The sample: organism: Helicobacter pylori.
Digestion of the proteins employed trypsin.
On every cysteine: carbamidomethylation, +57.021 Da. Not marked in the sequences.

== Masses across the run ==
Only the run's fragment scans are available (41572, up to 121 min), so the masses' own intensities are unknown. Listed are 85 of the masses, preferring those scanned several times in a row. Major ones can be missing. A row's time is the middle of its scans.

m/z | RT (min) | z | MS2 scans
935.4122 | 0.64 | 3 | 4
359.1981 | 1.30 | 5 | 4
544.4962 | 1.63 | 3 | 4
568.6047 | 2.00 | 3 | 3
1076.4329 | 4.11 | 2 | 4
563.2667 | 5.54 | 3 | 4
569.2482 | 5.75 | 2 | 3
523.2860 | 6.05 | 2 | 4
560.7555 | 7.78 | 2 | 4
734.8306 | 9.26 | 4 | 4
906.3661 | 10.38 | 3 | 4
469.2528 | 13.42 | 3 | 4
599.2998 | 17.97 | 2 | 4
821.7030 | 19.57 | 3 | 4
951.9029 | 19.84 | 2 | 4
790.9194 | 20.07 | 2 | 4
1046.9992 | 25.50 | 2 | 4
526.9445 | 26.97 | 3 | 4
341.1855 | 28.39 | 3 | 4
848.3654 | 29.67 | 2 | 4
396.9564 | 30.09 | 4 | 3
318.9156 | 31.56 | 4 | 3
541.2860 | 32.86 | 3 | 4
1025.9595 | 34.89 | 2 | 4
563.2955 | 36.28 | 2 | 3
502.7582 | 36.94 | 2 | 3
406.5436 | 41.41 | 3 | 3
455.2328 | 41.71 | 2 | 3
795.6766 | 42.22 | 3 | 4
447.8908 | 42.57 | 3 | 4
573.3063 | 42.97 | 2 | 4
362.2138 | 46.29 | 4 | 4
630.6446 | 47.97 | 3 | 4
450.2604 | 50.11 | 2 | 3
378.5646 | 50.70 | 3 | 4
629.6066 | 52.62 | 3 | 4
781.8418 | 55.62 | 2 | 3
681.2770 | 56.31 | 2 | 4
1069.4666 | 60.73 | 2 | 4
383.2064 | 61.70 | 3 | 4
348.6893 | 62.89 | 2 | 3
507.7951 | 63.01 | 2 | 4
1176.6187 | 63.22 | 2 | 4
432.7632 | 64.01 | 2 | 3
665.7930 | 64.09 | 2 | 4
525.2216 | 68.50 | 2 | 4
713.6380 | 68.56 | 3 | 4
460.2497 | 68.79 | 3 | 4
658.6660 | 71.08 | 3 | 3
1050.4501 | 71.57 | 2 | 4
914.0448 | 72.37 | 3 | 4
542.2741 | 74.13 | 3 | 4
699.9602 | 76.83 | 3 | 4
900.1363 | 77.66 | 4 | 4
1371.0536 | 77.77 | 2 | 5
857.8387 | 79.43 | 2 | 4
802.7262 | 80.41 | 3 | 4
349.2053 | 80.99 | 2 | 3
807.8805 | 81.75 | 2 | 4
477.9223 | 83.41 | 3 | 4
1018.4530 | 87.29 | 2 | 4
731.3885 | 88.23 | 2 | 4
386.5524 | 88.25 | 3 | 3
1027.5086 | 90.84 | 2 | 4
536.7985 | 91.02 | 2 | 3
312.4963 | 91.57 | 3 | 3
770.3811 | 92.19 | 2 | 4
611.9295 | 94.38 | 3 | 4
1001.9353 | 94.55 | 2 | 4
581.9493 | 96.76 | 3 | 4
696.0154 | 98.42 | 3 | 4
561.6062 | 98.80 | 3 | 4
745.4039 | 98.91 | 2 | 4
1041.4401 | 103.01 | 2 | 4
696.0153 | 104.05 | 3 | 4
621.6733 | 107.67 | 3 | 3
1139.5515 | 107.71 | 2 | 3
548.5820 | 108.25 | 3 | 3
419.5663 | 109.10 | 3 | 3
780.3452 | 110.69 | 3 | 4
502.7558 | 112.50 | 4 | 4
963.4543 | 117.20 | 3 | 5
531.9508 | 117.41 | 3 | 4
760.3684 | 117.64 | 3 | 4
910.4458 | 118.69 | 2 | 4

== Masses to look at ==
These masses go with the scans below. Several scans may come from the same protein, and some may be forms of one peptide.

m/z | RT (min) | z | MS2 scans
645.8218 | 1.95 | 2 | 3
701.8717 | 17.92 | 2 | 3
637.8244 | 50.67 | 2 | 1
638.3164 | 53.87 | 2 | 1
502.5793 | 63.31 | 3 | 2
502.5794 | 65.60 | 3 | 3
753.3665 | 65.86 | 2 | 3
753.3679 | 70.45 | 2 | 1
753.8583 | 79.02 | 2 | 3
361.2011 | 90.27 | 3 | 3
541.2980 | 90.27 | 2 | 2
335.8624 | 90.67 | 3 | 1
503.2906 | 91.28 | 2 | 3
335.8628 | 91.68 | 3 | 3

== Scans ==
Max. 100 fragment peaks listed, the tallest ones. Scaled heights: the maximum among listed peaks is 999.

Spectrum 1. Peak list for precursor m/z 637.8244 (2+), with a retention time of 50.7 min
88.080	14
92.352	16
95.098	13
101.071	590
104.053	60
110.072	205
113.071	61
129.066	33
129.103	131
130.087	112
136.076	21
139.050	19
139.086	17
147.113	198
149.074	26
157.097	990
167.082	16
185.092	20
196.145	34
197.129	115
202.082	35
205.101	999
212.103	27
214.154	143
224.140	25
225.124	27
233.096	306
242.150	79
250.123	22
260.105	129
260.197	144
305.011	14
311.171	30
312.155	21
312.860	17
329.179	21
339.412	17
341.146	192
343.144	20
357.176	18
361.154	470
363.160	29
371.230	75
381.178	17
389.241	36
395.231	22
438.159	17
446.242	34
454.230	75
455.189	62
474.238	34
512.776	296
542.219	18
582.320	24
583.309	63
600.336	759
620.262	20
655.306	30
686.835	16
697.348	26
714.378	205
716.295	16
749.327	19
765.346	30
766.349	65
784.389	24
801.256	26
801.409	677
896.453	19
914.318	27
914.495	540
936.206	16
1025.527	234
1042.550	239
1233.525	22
Identified fragments: 147.113 is y1 +K; 260.197 is y2 +I; 389.241 is y3 +E; 600.336 is y5 +PN; 714.378 is y6 +N; 801.409 is y7 +S; 914.495 is y8 +L; 1042.550 is y9 +Q; 233.096 is b2 +TM; 361.154 is b3 +Q; 474.238 is b4 +L; 129.103 is y1-H2O; 130.087 is y1-NH3; 371.230 is y3-H2O; 582.320 is y5-H2O; 583.309 is y5-NH3; 697.348 is y6-NH3; 784.389 is y7-NH3; 1025.527 is y9-NH3; 512.776 is y9-H2O²⁺; 343.144 is b3-H2O; 205.101 is a2; 446.242 is a4; 202.082 is internal SN; 212.103 is internal NP; 214.154 is internal QL-CO; 242.150 is internal QL; 260.105 is internal MQ; 311.171 is internal QLS-H2O; 329.179 is internal QLS; 341.146 is internal PNE; 357.176 is internal NEI; 454.230 is internal PNEI; 455.189 is internal NPNE; 101.071 is immonium Q; 104.053 is immonium M
Sequence: TMQLSNPNEIK
Confidence in the match: 99%

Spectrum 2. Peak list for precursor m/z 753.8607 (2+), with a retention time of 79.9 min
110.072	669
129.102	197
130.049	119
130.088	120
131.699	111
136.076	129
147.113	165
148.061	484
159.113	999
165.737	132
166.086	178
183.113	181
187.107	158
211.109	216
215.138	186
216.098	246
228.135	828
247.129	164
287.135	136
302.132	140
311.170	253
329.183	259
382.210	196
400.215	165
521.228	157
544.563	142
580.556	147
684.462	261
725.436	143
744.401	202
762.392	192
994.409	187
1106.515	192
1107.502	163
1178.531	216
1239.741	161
Identified fragments: 148.061 is y1 +E; 247.129 is y2 +V; 994.409 is y9; 1107.502 is y10 +I; 1178.531 is y11 +A; 228.135 is b2 +IN; 329.183 is b3 +T; 400.215 is b4 +A; 130.049 is y1-H2O; 211.109 is b2-NH3; 311.170 is b3-H2O; 382.210 is b4-H2O; 159.113 is internal SV-CO; 187.107 is internal SV; 216.098 is internal NT; 287.135 is internal NTA; 110.072 is immonium H; 136.076 is immonium Y
Sequence: INTAIN[Deamidated]AHYSSSVE
Confidence in the match: 75%
Other contenders: other [25%]

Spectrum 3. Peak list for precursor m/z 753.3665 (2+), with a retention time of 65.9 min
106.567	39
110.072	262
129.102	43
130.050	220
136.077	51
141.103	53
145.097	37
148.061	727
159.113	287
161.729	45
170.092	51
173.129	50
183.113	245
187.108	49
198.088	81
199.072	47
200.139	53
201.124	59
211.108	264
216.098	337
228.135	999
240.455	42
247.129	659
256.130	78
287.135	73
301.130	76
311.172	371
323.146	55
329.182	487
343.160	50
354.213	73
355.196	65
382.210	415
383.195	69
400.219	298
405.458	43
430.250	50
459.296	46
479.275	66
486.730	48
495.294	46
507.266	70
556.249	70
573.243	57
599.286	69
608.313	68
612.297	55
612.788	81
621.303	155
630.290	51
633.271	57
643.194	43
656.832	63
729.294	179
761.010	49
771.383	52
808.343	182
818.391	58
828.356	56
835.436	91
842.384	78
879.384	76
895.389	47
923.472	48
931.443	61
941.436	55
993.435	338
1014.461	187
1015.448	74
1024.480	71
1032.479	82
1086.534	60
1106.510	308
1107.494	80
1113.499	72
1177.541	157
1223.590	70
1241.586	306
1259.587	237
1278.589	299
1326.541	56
Identified fragments: 148.061 is y1 +E; 247.129 is y2 +V; 808.343 is y7; 879.384 is y8 +A; 993.435 is y9 +N; 1106.510 is y10 +I; 1177.541 is y11 +A; 1278.589 is y12 +T; 228.135 is b2 +IN; 329.182 is b3 +T; 400.219 is b4 +A; 835.436 is b8; 1259.587 is b12; 130.050 is y1-H2O; 211.108 is b2-NH3; 311.172 is b3-H2O; 382.210 is b4-H2O; 383.195 is b4-NH3; 495.294 is b5-H2O; 1241.586 is b12-H2O; 621.303 is b12-H2O²⁺; 200.139 is a2; 159.113 is internal SV-CO; 187.108 is internal SV; 198.088 is internal NT-H2O; 216.098 is internal NT; 287.135 is internal NTA; 301.130 is internal HY; 323.146 is internal NAH; 110.072 is immonium H; 136.077 is immonium Y
Sequence: INTAINAHYSSSVE
Confidence in the match: 99%

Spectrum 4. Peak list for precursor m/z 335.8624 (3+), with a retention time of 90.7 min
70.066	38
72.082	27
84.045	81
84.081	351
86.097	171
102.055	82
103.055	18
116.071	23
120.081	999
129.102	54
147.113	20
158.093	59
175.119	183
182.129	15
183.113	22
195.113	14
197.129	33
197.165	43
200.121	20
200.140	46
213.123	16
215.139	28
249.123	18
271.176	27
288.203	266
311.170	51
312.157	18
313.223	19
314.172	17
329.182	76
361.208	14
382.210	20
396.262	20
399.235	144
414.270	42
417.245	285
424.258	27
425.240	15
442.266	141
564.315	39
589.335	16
Identified fragments: 175.119 is y1 +R; 288.203 is y2 +L; 417.245 is y3 +E; 564.315 is y4 +F; 200.140 is b2 +KA; 329.182 is b3 +E; 442.266 is b4 +L; 589.335 is b5 +F; 158.093 is y1-NH3; 271.176 is y2-NH3; 399.235 is y3-H2O; 200.121 is y3-H2O²⁺; 182.129 is b2-H2O; 183.113 is b2-NH3; 311.170 is b3-H2O; 312.157 is b3-NH3; 424.258 is b4-H2O; 425.240 is b4-NH3; 213.123 is b4-NH3²⁺; 414.270 is a4; 314.172 is internal AEL; 84.045 is immonium E-H2O; 84.081 is immonium K-NH3; 86.097 is immonium L/I; 102.055 is immonium E; 120.081 is immonium F
Sequence: KAELFELR
Confidence in the match: 99%

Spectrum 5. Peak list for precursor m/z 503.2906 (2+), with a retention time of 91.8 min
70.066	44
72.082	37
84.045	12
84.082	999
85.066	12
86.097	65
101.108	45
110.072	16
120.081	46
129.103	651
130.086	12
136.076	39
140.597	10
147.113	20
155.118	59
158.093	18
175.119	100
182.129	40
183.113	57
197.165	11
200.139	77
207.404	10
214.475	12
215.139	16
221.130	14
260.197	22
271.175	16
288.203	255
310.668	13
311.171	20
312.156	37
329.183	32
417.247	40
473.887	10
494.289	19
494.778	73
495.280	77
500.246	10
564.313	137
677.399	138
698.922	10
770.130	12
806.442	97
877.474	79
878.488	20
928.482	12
The same neutral mass as scan 4, at another charge. Recurring here: scan 4's b2, b3, y1, y2, y3 and y4.
Identified fragments: 175.119 is y1 +R; 288.203 is y2 +L; 417.247 is y3 +E; 564.313 is y4 +F; 677.399 is y5 +L; 806.442 is y6 +E; 877.474 is y7 +A; 200.139 is b2 +KA; 329.183 is b3 +E; 158.093 is y1-NH3; 271.175 is y2-NH3; 182.129 is b2-H2O; 183.113 is b2-NH3; 311.171 is b3-H2O; 312.156 is b3-NH3; 101.108 is a1; 494.289 is p-H2O²⁺; 494.778 is p-NH3²⁺; 84.045 is immonium E-H2O; 84.082 is immonium K-NH3; 86.097 is immonium L/I; 120.081 is immonium F; 495.280 is p-NH3²⁺ M+1
Sequence: KAELFELR
Confidence in the match: 99%

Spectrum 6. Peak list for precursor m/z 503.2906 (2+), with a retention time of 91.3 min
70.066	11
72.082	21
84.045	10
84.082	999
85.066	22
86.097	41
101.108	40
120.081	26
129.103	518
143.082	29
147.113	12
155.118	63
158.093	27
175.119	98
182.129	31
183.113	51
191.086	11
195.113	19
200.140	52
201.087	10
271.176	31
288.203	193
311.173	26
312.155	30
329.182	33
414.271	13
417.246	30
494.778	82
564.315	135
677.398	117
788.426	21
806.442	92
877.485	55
The same precursor as scan 5. Recurring here: that scan's b3, y1, y2, y3, y4, y5, y6 and y7.
Identified fragments: 175.119 is y1 +R; 288.203 is y2 +L; 417.246 is y3 +E; 564.315 is y4 +F; 677.398 is y5 +L; 806.442 is y6 +E; 877.485 is y7 +A; 200.140 is b2 +KA; 329.182 is b3 +E; 158.093 is y1-NH3; 271.176 is y2-NH3; 788.426 is y6-H2O; 182.129 is b2-H2O; 183.113 is b2-NH3; 311.173 is b3-H2O; 312.155 is b3-NH3; 101.108 is a1; 494.778 is p-NH3²⁺; 201.087 is internal AE; 84.045 is immonium E-H2O; 84.082 is immonium K-NH3; 86.097 is immonium L/I; 120.081 is immonium F
Sequence: KAELFELR
Confidence in the match: 99%

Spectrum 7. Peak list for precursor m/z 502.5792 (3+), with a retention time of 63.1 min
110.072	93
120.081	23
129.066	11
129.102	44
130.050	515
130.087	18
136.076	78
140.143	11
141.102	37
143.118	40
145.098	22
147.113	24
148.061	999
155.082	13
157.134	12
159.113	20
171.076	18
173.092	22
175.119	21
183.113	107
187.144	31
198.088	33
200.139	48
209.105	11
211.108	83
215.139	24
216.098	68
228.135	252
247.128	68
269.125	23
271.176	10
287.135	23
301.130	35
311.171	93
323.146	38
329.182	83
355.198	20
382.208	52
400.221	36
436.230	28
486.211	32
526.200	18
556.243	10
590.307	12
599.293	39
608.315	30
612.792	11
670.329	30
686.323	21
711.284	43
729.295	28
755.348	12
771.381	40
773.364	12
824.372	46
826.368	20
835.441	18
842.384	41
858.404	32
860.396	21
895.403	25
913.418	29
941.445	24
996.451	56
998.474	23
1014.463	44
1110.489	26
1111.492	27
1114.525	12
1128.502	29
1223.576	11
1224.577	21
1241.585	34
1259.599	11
The same neutral mass as scan 3, at another charge, but 3 min earlier. The peaks in common include scan 3's b2, b3, b4, b8, b12, y1 and y2.
Identified fragments: 148.061 is y1 +E; 247.128 is y2 +V; 228.135 is b2 +IN; 329.182 is b3 +T; 400.221 is b4 +A; 835.441 is b8; 1259.599 is b12; 130.050 is y1-H2O; 211.108 is b2-NH3; 311.171 is b3-H2O; 382.208 is b4-H2O; 1241.585 is b12-H2O; 200.139 is a2; 145.098 is internal TA-CO; 155.082 is internal TA-H2O; 173.092 is internal TA; 198.088 is internal NT-H2O; 209.105 is internal AH; 216.098 is internal NT; 269.125 is internal NTA-H2O; 287.135 is internal NTA; 301.130 is internal HY; 323.146 is internal NAH; 436.230 is internal INAH; 486.211 is internal NAHY; 110.072 is immonium H; 136.076 is immonium Y
Sequence: INTAINAHYSSSVE
Confidence in the match: 90%

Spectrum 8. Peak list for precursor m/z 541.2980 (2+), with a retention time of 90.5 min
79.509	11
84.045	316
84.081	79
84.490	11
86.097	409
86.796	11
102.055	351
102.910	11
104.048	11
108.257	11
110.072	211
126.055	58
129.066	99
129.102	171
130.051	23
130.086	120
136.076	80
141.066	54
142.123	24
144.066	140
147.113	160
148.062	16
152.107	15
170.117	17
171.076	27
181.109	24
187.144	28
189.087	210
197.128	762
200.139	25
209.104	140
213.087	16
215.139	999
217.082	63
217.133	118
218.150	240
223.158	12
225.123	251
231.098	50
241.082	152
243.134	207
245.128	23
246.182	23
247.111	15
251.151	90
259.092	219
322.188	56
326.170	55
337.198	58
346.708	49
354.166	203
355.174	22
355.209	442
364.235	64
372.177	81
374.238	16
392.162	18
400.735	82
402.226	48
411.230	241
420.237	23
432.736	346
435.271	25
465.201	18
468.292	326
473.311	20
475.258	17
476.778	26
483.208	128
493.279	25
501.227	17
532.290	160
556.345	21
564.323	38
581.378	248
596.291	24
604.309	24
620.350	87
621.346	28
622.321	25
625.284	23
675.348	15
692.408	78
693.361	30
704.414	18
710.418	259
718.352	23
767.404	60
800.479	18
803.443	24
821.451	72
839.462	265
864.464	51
Identified fragments: 147.113 is y1 +K; 218.150 is y2 +A; 355.209 is y3 +H; 468.292 is y4 +L; 581.378 is y5 +L; 710.418 is y6 +E; 839.462 is y7 +E; 420.237 is y7²⁺; 476.778 is y8²⁺ +L; 243.134 is b2 +EL; 372.177 is b3 +E; 129.102 is y1-H2O; 130.086 is y1-NH3; 200.139 is y2-H2O; 337.198 is y3-H2O; 692.408 is y6-H2O; 346.708 is y6-H2O²⁺; 821.451 is y7-H2O; 411.230 is y7-H2O²⁺; 225.123 is b2-H2O; 354.166 is b3-H2O; 483.208 is b4-H2O; 596.291 is b5-H2O; 102.055 is a1; 215.139 is a2; 532.290 is p-H2O²⁺; 181.109 is internal HA-CO; 209.104 is internal HA; 231.098 is internal EE-CO; 241.082 is internal EE-H2O; 251.151 is internal LH; 259.092 is internal EE; 322.188 is internal LHA; 364.235 is internal LLH; 435.271 is internal LLHA; 493.279 is internal ELLH; 84.045 is immonium E-H2O; 84.081 is immonium K-NH3; 86.097 is immonium L/I; 110.072 is immonium H
Sequence: ELEELLHAK
Confidence in the match: 99%

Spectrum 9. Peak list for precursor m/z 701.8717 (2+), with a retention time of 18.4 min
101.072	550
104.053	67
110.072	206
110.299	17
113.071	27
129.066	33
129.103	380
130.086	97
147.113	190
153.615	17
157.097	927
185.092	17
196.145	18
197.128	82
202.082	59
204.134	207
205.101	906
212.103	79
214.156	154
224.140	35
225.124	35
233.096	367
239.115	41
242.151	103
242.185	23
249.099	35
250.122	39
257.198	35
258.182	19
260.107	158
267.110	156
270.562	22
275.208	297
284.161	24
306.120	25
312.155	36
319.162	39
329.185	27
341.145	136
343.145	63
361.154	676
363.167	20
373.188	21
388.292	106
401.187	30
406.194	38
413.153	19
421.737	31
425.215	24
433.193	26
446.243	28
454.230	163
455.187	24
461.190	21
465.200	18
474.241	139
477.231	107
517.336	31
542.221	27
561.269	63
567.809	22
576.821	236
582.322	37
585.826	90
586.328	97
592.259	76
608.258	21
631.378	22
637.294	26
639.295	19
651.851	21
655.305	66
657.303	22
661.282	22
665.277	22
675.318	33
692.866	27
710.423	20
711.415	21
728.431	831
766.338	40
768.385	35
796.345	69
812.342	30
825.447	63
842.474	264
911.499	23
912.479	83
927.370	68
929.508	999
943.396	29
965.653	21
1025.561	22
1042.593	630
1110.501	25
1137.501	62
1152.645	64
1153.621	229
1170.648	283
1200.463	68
Relative to scan 1, the neutral mass is about 128.09 Da heavier. Recurring here: that scan's b2, b3, b4 and y1. Shifted by that mass: scan 1's y2 to 388.292 (y3 here), y3 to 517.336 (y4 here), y5 to 728.431 (y6 here), y6 to 842.474 (y7 here), y7 to 929.508 (y8 here).
Identified fragments: 147.113 is y1 +K; 275.208 is y2 +K; 388.292 is y3 +I; 517.336 is y4 +E; 631.378 is y5 +N; 728.431 is y6 +P; 842.474 is y7 +N; 421.737 is y7²⁺; 929.508 is y8 +S; 1042.593 is y9 +L; 1170.648 is y10 +Q; 585.826 is y10²⁺; 233.096 is b2 +TM; 361.154 is b3 +Q; 474.241 is b4 +L; 561.269 is b5 +S; 675.318 is b6 +N; 129.103 is y1-H2O; 130.086 is y1-NH3; 257.198 is y2-H2O; 258.182 is y2-NH3; 710.423 is y6-H2O; 825.447 is y7-NH3; 911.499 is y8-H2O; 912.479 is y8-NH3; 1025.561 is y9-NH3; 1152.645 is y10-H2O; 1153.621 is y10-NH3; 576.821 is y10-H2O²⁺; 343.145 is b3-H2O; 657.303 is b6-H2O; 205.101 is a2; 446.243 is a4; 692.866 is p-H2O²⁺; 202.082 is internal SN; 212.103 is internal NP; 214.156 is internal QL-CO; 242.151 is internal QL; 242.185 is internal IK; 260.107 is internal MQ; 329.185 is internal QLS; 341.145 is internal PNE; 373.188 is internal MQL; 454.230 is internal PNEI; 455.187 is internal NPNE; 582.322 is internal PNEIK; 101.072 is immonium Q; 104.053 is immonium M; 586.328 is y10²⁺ M+1
Sequence: TMQLSNPNEIKK
Confidence in the match: 99%

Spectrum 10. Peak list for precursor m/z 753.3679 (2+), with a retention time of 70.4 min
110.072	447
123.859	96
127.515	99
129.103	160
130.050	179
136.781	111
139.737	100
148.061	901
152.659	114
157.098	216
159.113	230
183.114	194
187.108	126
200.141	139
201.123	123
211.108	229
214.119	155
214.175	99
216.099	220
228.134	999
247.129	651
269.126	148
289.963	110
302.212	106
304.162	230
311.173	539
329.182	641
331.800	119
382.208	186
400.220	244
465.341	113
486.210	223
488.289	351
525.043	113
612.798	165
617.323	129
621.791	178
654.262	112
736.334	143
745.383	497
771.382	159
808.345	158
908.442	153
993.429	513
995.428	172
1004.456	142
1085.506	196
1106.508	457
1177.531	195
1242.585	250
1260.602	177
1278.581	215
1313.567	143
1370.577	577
Same precursor as scan 3, but 5 min later. Recurring here: scan 3's b2, b3, b4, y1, y2, y7, y9 and y10.
Identified fragments: 148.061 is y1 +E; 247.129 is y2 +V; 808.345 is y7; 993.429 is y9 +NA; 1106.508 is y10 +I; 228.134 is b2 +IN; 329.182 is b3 +T; 400.220 is b4 +A; 130.050 is y1-H2O; 211.108 is b2-NH3; 311.173 is b3-H2O; 382.208 is b4-H2O; 1242.585 is b12-NH3; 621.791 is b12-NH3²⁺; 200.141 is a2; 159.113 is internal SV-CO; 187.108 is internal SV; 216.099 is internal NT; 486.210 is internal NAHY; 110.072 is immonium H
Sequence: INTAINAHYSSSVE
Confidence in the match: 99%

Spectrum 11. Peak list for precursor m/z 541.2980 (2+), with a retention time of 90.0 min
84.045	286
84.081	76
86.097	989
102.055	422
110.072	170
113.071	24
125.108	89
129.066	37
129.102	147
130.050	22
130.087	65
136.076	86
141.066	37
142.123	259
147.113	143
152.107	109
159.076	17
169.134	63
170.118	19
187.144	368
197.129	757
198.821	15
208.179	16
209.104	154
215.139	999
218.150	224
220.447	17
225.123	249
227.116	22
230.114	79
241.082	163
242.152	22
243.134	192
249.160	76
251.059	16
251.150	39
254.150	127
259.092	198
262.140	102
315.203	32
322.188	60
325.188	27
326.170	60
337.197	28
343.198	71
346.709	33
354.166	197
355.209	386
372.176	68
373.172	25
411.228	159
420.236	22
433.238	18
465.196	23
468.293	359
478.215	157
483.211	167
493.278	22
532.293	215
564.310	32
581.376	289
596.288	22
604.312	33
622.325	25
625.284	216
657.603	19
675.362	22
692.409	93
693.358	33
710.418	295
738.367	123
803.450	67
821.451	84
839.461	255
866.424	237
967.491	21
The same precursor as scan 8. The peaks in common include scan 8's y1, y2, y3, y4, y5, y6, y7 and y7²⁺.
Identified fragments: 147.113 is y1 +K; 218.150 is y2 +A; 355.209 is y3 +H; 468.293 is y4 +L; 581.376 is y5 +L; 710.418 is y6 +E; 839.461 is y7 +E; 420.236 is y7²⁺; 243.134 is b2 +EL; 372.176 is b3 +E; 129.102 is y1-H2O; 130.087 is y1-NH3; 337.197 is y3-H2O; 692.409 is y6-H2O; 346.709 is y6-H2O²⁺; 821.451 is y7-H2O; 411.228 is y7-H2O²⁺; 225.123 is b2-H2O; 354.166 is b3-H2O; 483.211 is b4-H2O; 596.288 is b5-H2O; 102.055 is a1; 215.139 is a2; 532.293 is p-H2O²⁺; 209.104 is internal HA; 241.082 is internal EE-H2O; 251.150 is internal LH; 259.092 is internal EE; 322.188 is internal LHA; 493.278 is internal ELLH; 84.045 is immonium E-H2O; 84.081 is immonium K-NH3; 86.097 is immonium L/I; 110.072 is immonium H
Sequence: ELEELLHAK
Confidence in the match: 99%
Probable second peptide in the scan: LTGALFSEDK, 2+, precursor 540.78. Ions: 262.140 is y2; 343.198 is b4; 478.215 is y4; 625.284 is y5; 738.367 is y6; 866.424 is y8

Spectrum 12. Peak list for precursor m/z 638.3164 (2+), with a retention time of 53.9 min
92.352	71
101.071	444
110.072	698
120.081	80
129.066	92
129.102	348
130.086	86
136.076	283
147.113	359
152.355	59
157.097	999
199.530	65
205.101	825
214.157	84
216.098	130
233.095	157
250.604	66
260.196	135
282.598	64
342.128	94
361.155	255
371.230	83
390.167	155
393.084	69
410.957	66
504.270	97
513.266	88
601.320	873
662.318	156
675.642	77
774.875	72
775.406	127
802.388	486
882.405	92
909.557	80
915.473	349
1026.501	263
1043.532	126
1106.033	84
Against scan 1, the neutral mass is about 0.98 Da heavier. The peaks in common include scan 1's b2, b3, y1 and y2. Moved by the same mass: that scan's y5 to 601.320, y7 to 802.388, y8 to 915.473, y9 to 1043.532.
Identified fragments: 147.113 is y1 +K; 260.196 is y2 +I; 504.270 is y4 +N[Deamidated]E; 601.320 is y5 +P; 802.388 is y7 +SN; 915.473 is y8 +L; 1043.532 is y9 +Q; 233.095 is b2 +TM; 361.155 is b3 +Q; 129.102 is y1-H2O; 130.086 is y1-NH3; 371.230 is y3-H2O; 1026.501 is y9-NH3; 513.266 is y9-H2O²⁺; 205.101 is a2; 342.128 is internal PN[Deamidated]E; 101.071 is immonium Q
Sequence: TMQLSNPN[Deamidated]EIK
Confidence in the match: 98%

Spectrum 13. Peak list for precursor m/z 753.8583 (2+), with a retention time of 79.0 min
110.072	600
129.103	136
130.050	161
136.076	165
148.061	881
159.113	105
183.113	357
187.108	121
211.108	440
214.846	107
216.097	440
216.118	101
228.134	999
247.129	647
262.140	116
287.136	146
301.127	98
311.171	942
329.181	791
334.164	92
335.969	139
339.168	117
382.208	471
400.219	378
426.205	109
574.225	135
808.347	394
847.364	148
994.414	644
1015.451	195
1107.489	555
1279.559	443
Relative to scan 10, the neutral mass is about 0.98 Da heavier. Shared peaks include scan 10's b2, b3, b4, y1, y2 and y7. Shifted by that mass: scan 10's y9 to 994.414, y10 to 1107.489.
Identified fragments: 148.061 is y1 +E; 247.129 is y2 +V; 334.164 is y3 +S; 808.347 is y7; 994.414 is y9 +N[Deamidated]A; 1107.489 is y10 +I; 228.134 is b2 +IN; 329.181 is b3 +T; 400.219 is b4 +A; 130.050 is y1-H2O; 211.108 is b2-NH3; 311.171 is b3-H2O; 382.208 is b4-H2O; 159.113 is internal SV-CO; 187.108 is internal SV; 216.097 is internal NT; 287.136 is internal NTA; 301.127 is internal HY; 110.072 is immonium H; 136.076 is immonium Y
Sequence: INTAIN[Deamidated]AHYSSSVE
Confidence in the match: 95%

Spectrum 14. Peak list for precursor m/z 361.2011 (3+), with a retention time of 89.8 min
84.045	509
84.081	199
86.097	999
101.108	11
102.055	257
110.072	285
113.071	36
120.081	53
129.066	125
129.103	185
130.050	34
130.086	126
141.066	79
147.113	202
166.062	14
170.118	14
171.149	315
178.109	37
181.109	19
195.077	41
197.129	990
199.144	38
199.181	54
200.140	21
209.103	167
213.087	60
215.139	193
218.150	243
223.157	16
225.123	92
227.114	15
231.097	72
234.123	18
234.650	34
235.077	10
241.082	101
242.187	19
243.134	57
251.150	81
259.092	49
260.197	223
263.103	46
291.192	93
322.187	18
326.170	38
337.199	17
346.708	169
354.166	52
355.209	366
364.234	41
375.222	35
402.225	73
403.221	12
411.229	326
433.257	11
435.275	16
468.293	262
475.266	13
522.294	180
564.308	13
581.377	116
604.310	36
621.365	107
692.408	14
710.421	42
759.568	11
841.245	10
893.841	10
The same neutral mass as scan 8, at another charge. Recurring here: that scan's b2, y1, y2, y3, y4, y5 and y6.
Identified fragments: 147.113 is y1 +K; 218.150 is y2 +A; 355.209 is y3 +H; 178.109 is y3²⁺; 468.293 is y4 +L; 234.650 is y4²⁺; 581.377 is y5 +L; 291.192 is y5²⁺; 710.421 is y6 +E; 243.134 is b2 +EL; 129.103 is y1-H2O; 130.086 is y1-NH3; 200.140 is y2-H2O; 337.199 is y3-H2O; 692.408 is y6-H2O; 346.708 is y6-H2O²⁺; 411.229 is y7-H2O²⁺; 225.123 is b2-H2O; 354.166 is b3-H2O; 102.055 is a1; 215.139 is a2; 181.109 is internal HA-CO; 209.103 is internal HA; 223.157 is internal LH-CO; 231.097 is internal EE-CO; 241.082 is internal EE-H2O; 251.150 is internal LH; 259.092 is internal EE; 322.187 is internal LHA; 364.234 is internal LLH; 435.275 is internal LLHA; 84.045 is immonium E-H2O; 84.081 is immonium K-NH3; 86.097 is immonium L/I; 101.108 is immonium K; 110.072 is immonium H
Sequence: ELEELLHAK
Confidence in the match: 99%

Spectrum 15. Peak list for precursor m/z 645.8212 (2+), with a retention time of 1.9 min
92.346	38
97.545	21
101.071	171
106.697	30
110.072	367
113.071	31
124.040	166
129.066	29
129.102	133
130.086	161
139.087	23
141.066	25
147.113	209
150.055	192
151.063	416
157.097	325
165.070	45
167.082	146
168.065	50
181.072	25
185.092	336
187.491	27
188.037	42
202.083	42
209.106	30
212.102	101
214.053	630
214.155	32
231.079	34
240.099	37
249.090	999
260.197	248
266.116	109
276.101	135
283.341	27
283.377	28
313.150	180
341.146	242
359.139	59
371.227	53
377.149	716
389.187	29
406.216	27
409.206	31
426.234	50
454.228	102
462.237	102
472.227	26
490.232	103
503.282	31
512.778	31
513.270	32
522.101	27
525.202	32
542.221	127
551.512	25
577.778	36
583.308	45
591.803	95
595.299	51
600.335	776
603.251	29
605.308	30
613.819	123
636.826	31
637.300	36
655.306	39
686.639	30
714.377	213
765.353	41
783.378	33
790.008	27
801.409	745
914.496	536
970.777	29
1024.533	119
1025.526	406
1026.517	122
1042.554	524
Against scan 1, this peptide measures about 15.99 Da heavier. Shared peaks include that scan's y1, y2, y5, y6, y7, y8 and y9. Moved by the same mass: scan 1's b2 to 249.090, b3 to 377.149, b4 to 490.232.
Identified fragments: 147.113 is y1 +K; 260.197 is y2 +I; 503.282 is y4 +NE; 600.335 is y5 +P; 714.377 is y6 +N; 801.409 is y7 +S; 914.496 is y8 +L; 1042.554 is y9 +Q; 595.299 is y10²⁺ +M[Oxidation]; 249.090 is b2 +TM[Oxidation]; 377.149 is b3 +Q; 490.232 is b4 +L; 129.102 is y1-H2O; 130.086 is y1-NH3; 371.227 is y3-H2O; 583.308 is y5-NH3; 1024.533 is y9-H2O; 1025.526 is y9-NH3; 512.778 is y9-H2O²⁺; 513.270 is y9-NH3²⁺; 185.092 is b2-CH4SO; 231.079 is b2-H2O; 313.150 is b3-CH4SO; 359.139 is b3-H2O; 426.234 is b4-CH4SO; 472.227 is b4-H2O; 462.237 is a4; 613.819 is p-CH4SO²⁺; 202.083 is internal SN; 212.102 is internal NP; 276.101 is internal M[Oxidation]Q; 341.146 is internal PNE; 389.187 is internal M[Oxidation]QL; 454.228 is internal PNEI; 101.071 is immonium Q
Sequence: TM[Oxidation]QLSNPNEIK
Confidence in the match: 99%

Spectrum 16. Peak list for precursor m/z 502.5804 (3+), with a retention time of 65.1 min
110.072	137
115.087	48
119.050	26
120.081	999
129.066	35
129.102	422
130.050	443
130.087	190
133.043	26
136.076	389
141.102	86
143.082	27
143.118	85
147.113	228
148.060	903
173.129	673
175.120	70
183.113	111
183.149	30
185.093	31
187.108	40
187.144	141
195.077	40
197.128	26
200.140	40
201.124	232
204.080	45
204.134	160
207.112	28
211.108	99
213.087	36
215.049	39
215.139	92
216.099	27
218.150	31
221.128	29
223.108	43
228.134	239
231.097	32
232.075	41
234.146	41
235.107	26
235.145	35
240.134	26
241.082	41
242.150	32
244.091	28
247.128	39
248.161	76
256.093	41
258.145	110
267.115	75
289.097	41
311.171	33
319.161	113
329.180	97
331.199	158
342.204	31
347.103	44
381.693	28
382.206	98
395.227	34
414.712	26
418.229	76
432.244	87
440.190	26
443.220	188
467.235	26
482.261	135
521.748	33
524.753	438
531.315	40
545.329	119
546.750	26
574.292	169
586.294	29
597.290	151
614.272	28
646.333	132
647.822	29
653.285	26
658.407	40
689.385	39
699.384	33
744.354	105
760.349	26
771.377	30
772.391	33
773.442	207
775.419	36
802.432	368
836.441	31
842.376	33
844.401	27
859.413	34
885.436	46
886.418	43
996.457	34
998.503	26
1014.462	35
The same neutral mass as scan 3, at another charge. Recurring here: scan 3's b2, b3, y1 and y2.
Identified fragments: 148.060 is y1 +E; 247.128 is y2 +V; 440.190 is y8²⁺; 228.134 is b2 +IN; 329.180 is b3 +T; 418.229 is b8²⁺; 998.503 is b9 +Y; 130.050 is y1-H2O; 653.285 is y6-H2O; 211.108 is b2-NH3; 311.171 is b3-H2O; 382.206 is b4-H2O; 200.140 is a2; 110.072 is immonium H; 136.076 is immonium Y
Sequence: INTAINAHYSSSVE
Confidence in the match: 99%

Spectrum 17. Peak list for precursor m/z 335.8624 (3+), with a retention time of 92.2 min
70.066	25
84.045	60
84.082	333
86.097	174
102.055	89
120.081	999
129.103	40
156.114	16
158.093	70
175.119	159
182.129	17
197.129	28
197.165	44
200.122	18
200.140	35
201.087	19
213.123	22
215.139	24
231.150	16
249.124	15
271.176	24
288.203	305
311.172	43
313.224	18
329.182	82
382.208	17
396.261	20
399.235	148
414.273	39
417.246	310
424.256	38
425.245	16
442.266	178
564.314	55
Same precursor as scan 4, but 2 min later. Recurring here: that scan's b2, b3, b4, y1, y2, y3 and y4.
Identified fragments: 175.119 is y1 +R; 288.203 is y2 +L; 417.246 is y3 +E; 564.314 is y4 +F; 200.140 is b2 +KA; 329.182 is b3 +E; 442.266 is b4 +L; 158.093 is y1-NH3; 271.176 is y2-NH3; 399.235 is y3-H2O; 200.122 is y3-H2O²⁺; 182.129 is b2-H2O; 311.172 is b3-H2O; 424.256 is b4-H2O; 213.123 is b4-NH3²⁺; 414.273 is a4; 201.087 is internal AE; 84.045 is immonium E-H2O; 84.082 is immonium K-NH3; 86.097 is immonium L/I; 102.055 is immonium E; 120.081 is immonium F
Sequence: KAELFELR
Confidence in the match: 99%

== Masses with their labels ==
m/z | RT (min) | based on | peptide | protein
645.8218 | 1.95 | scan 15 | TM[Oxidation]QLSNPNEIK | rpmC
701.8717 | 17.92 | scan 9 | TMQLSNPNEIKK | rpmC
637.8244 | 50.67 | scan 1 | TMQLSNPNEIK | rpmC
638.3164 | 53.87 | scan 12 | TMQLSNPN[Deamidated]EIK | rpmC
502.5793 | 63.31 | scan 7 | INTAINAHYSSSVE | a variant or close relative of rpmC
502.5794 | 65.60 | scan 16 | INTAINAHYSSSVE | a variant or close relative of rpmC
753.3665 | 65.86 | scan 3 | INTAINAHYSSSVE | a variant or close relative of rpmC
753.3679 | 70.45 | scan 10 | INTAINAHYSSSVE | a variant or close relative of rpmC
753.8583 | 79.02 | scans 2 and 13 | INTAIN[Deamidated]AHYSSSVE | a variant or close relative of rpmC
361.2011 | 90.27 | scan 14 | ELEELLHAK | rpmC
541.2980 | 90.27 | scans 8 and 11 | ELEELLHAK | rpmC
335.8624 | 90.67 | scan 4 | KAELFELR | rpmC
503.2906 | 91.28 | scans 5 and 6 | KAELFELR | rpmC
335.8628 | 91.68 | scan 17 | KAELFELR | rpmC

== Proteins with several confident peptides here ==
- Scans 1, 3, 4, 5, 6, 7, 8, 9, 10, 11, 12, 13, 14, 15, 16 and 17: 5 peptides of Large ribosomal subunit protein uL29 (rpmC, A0A0B2ES87) or of its close relatives. Scan 2 may belong here too.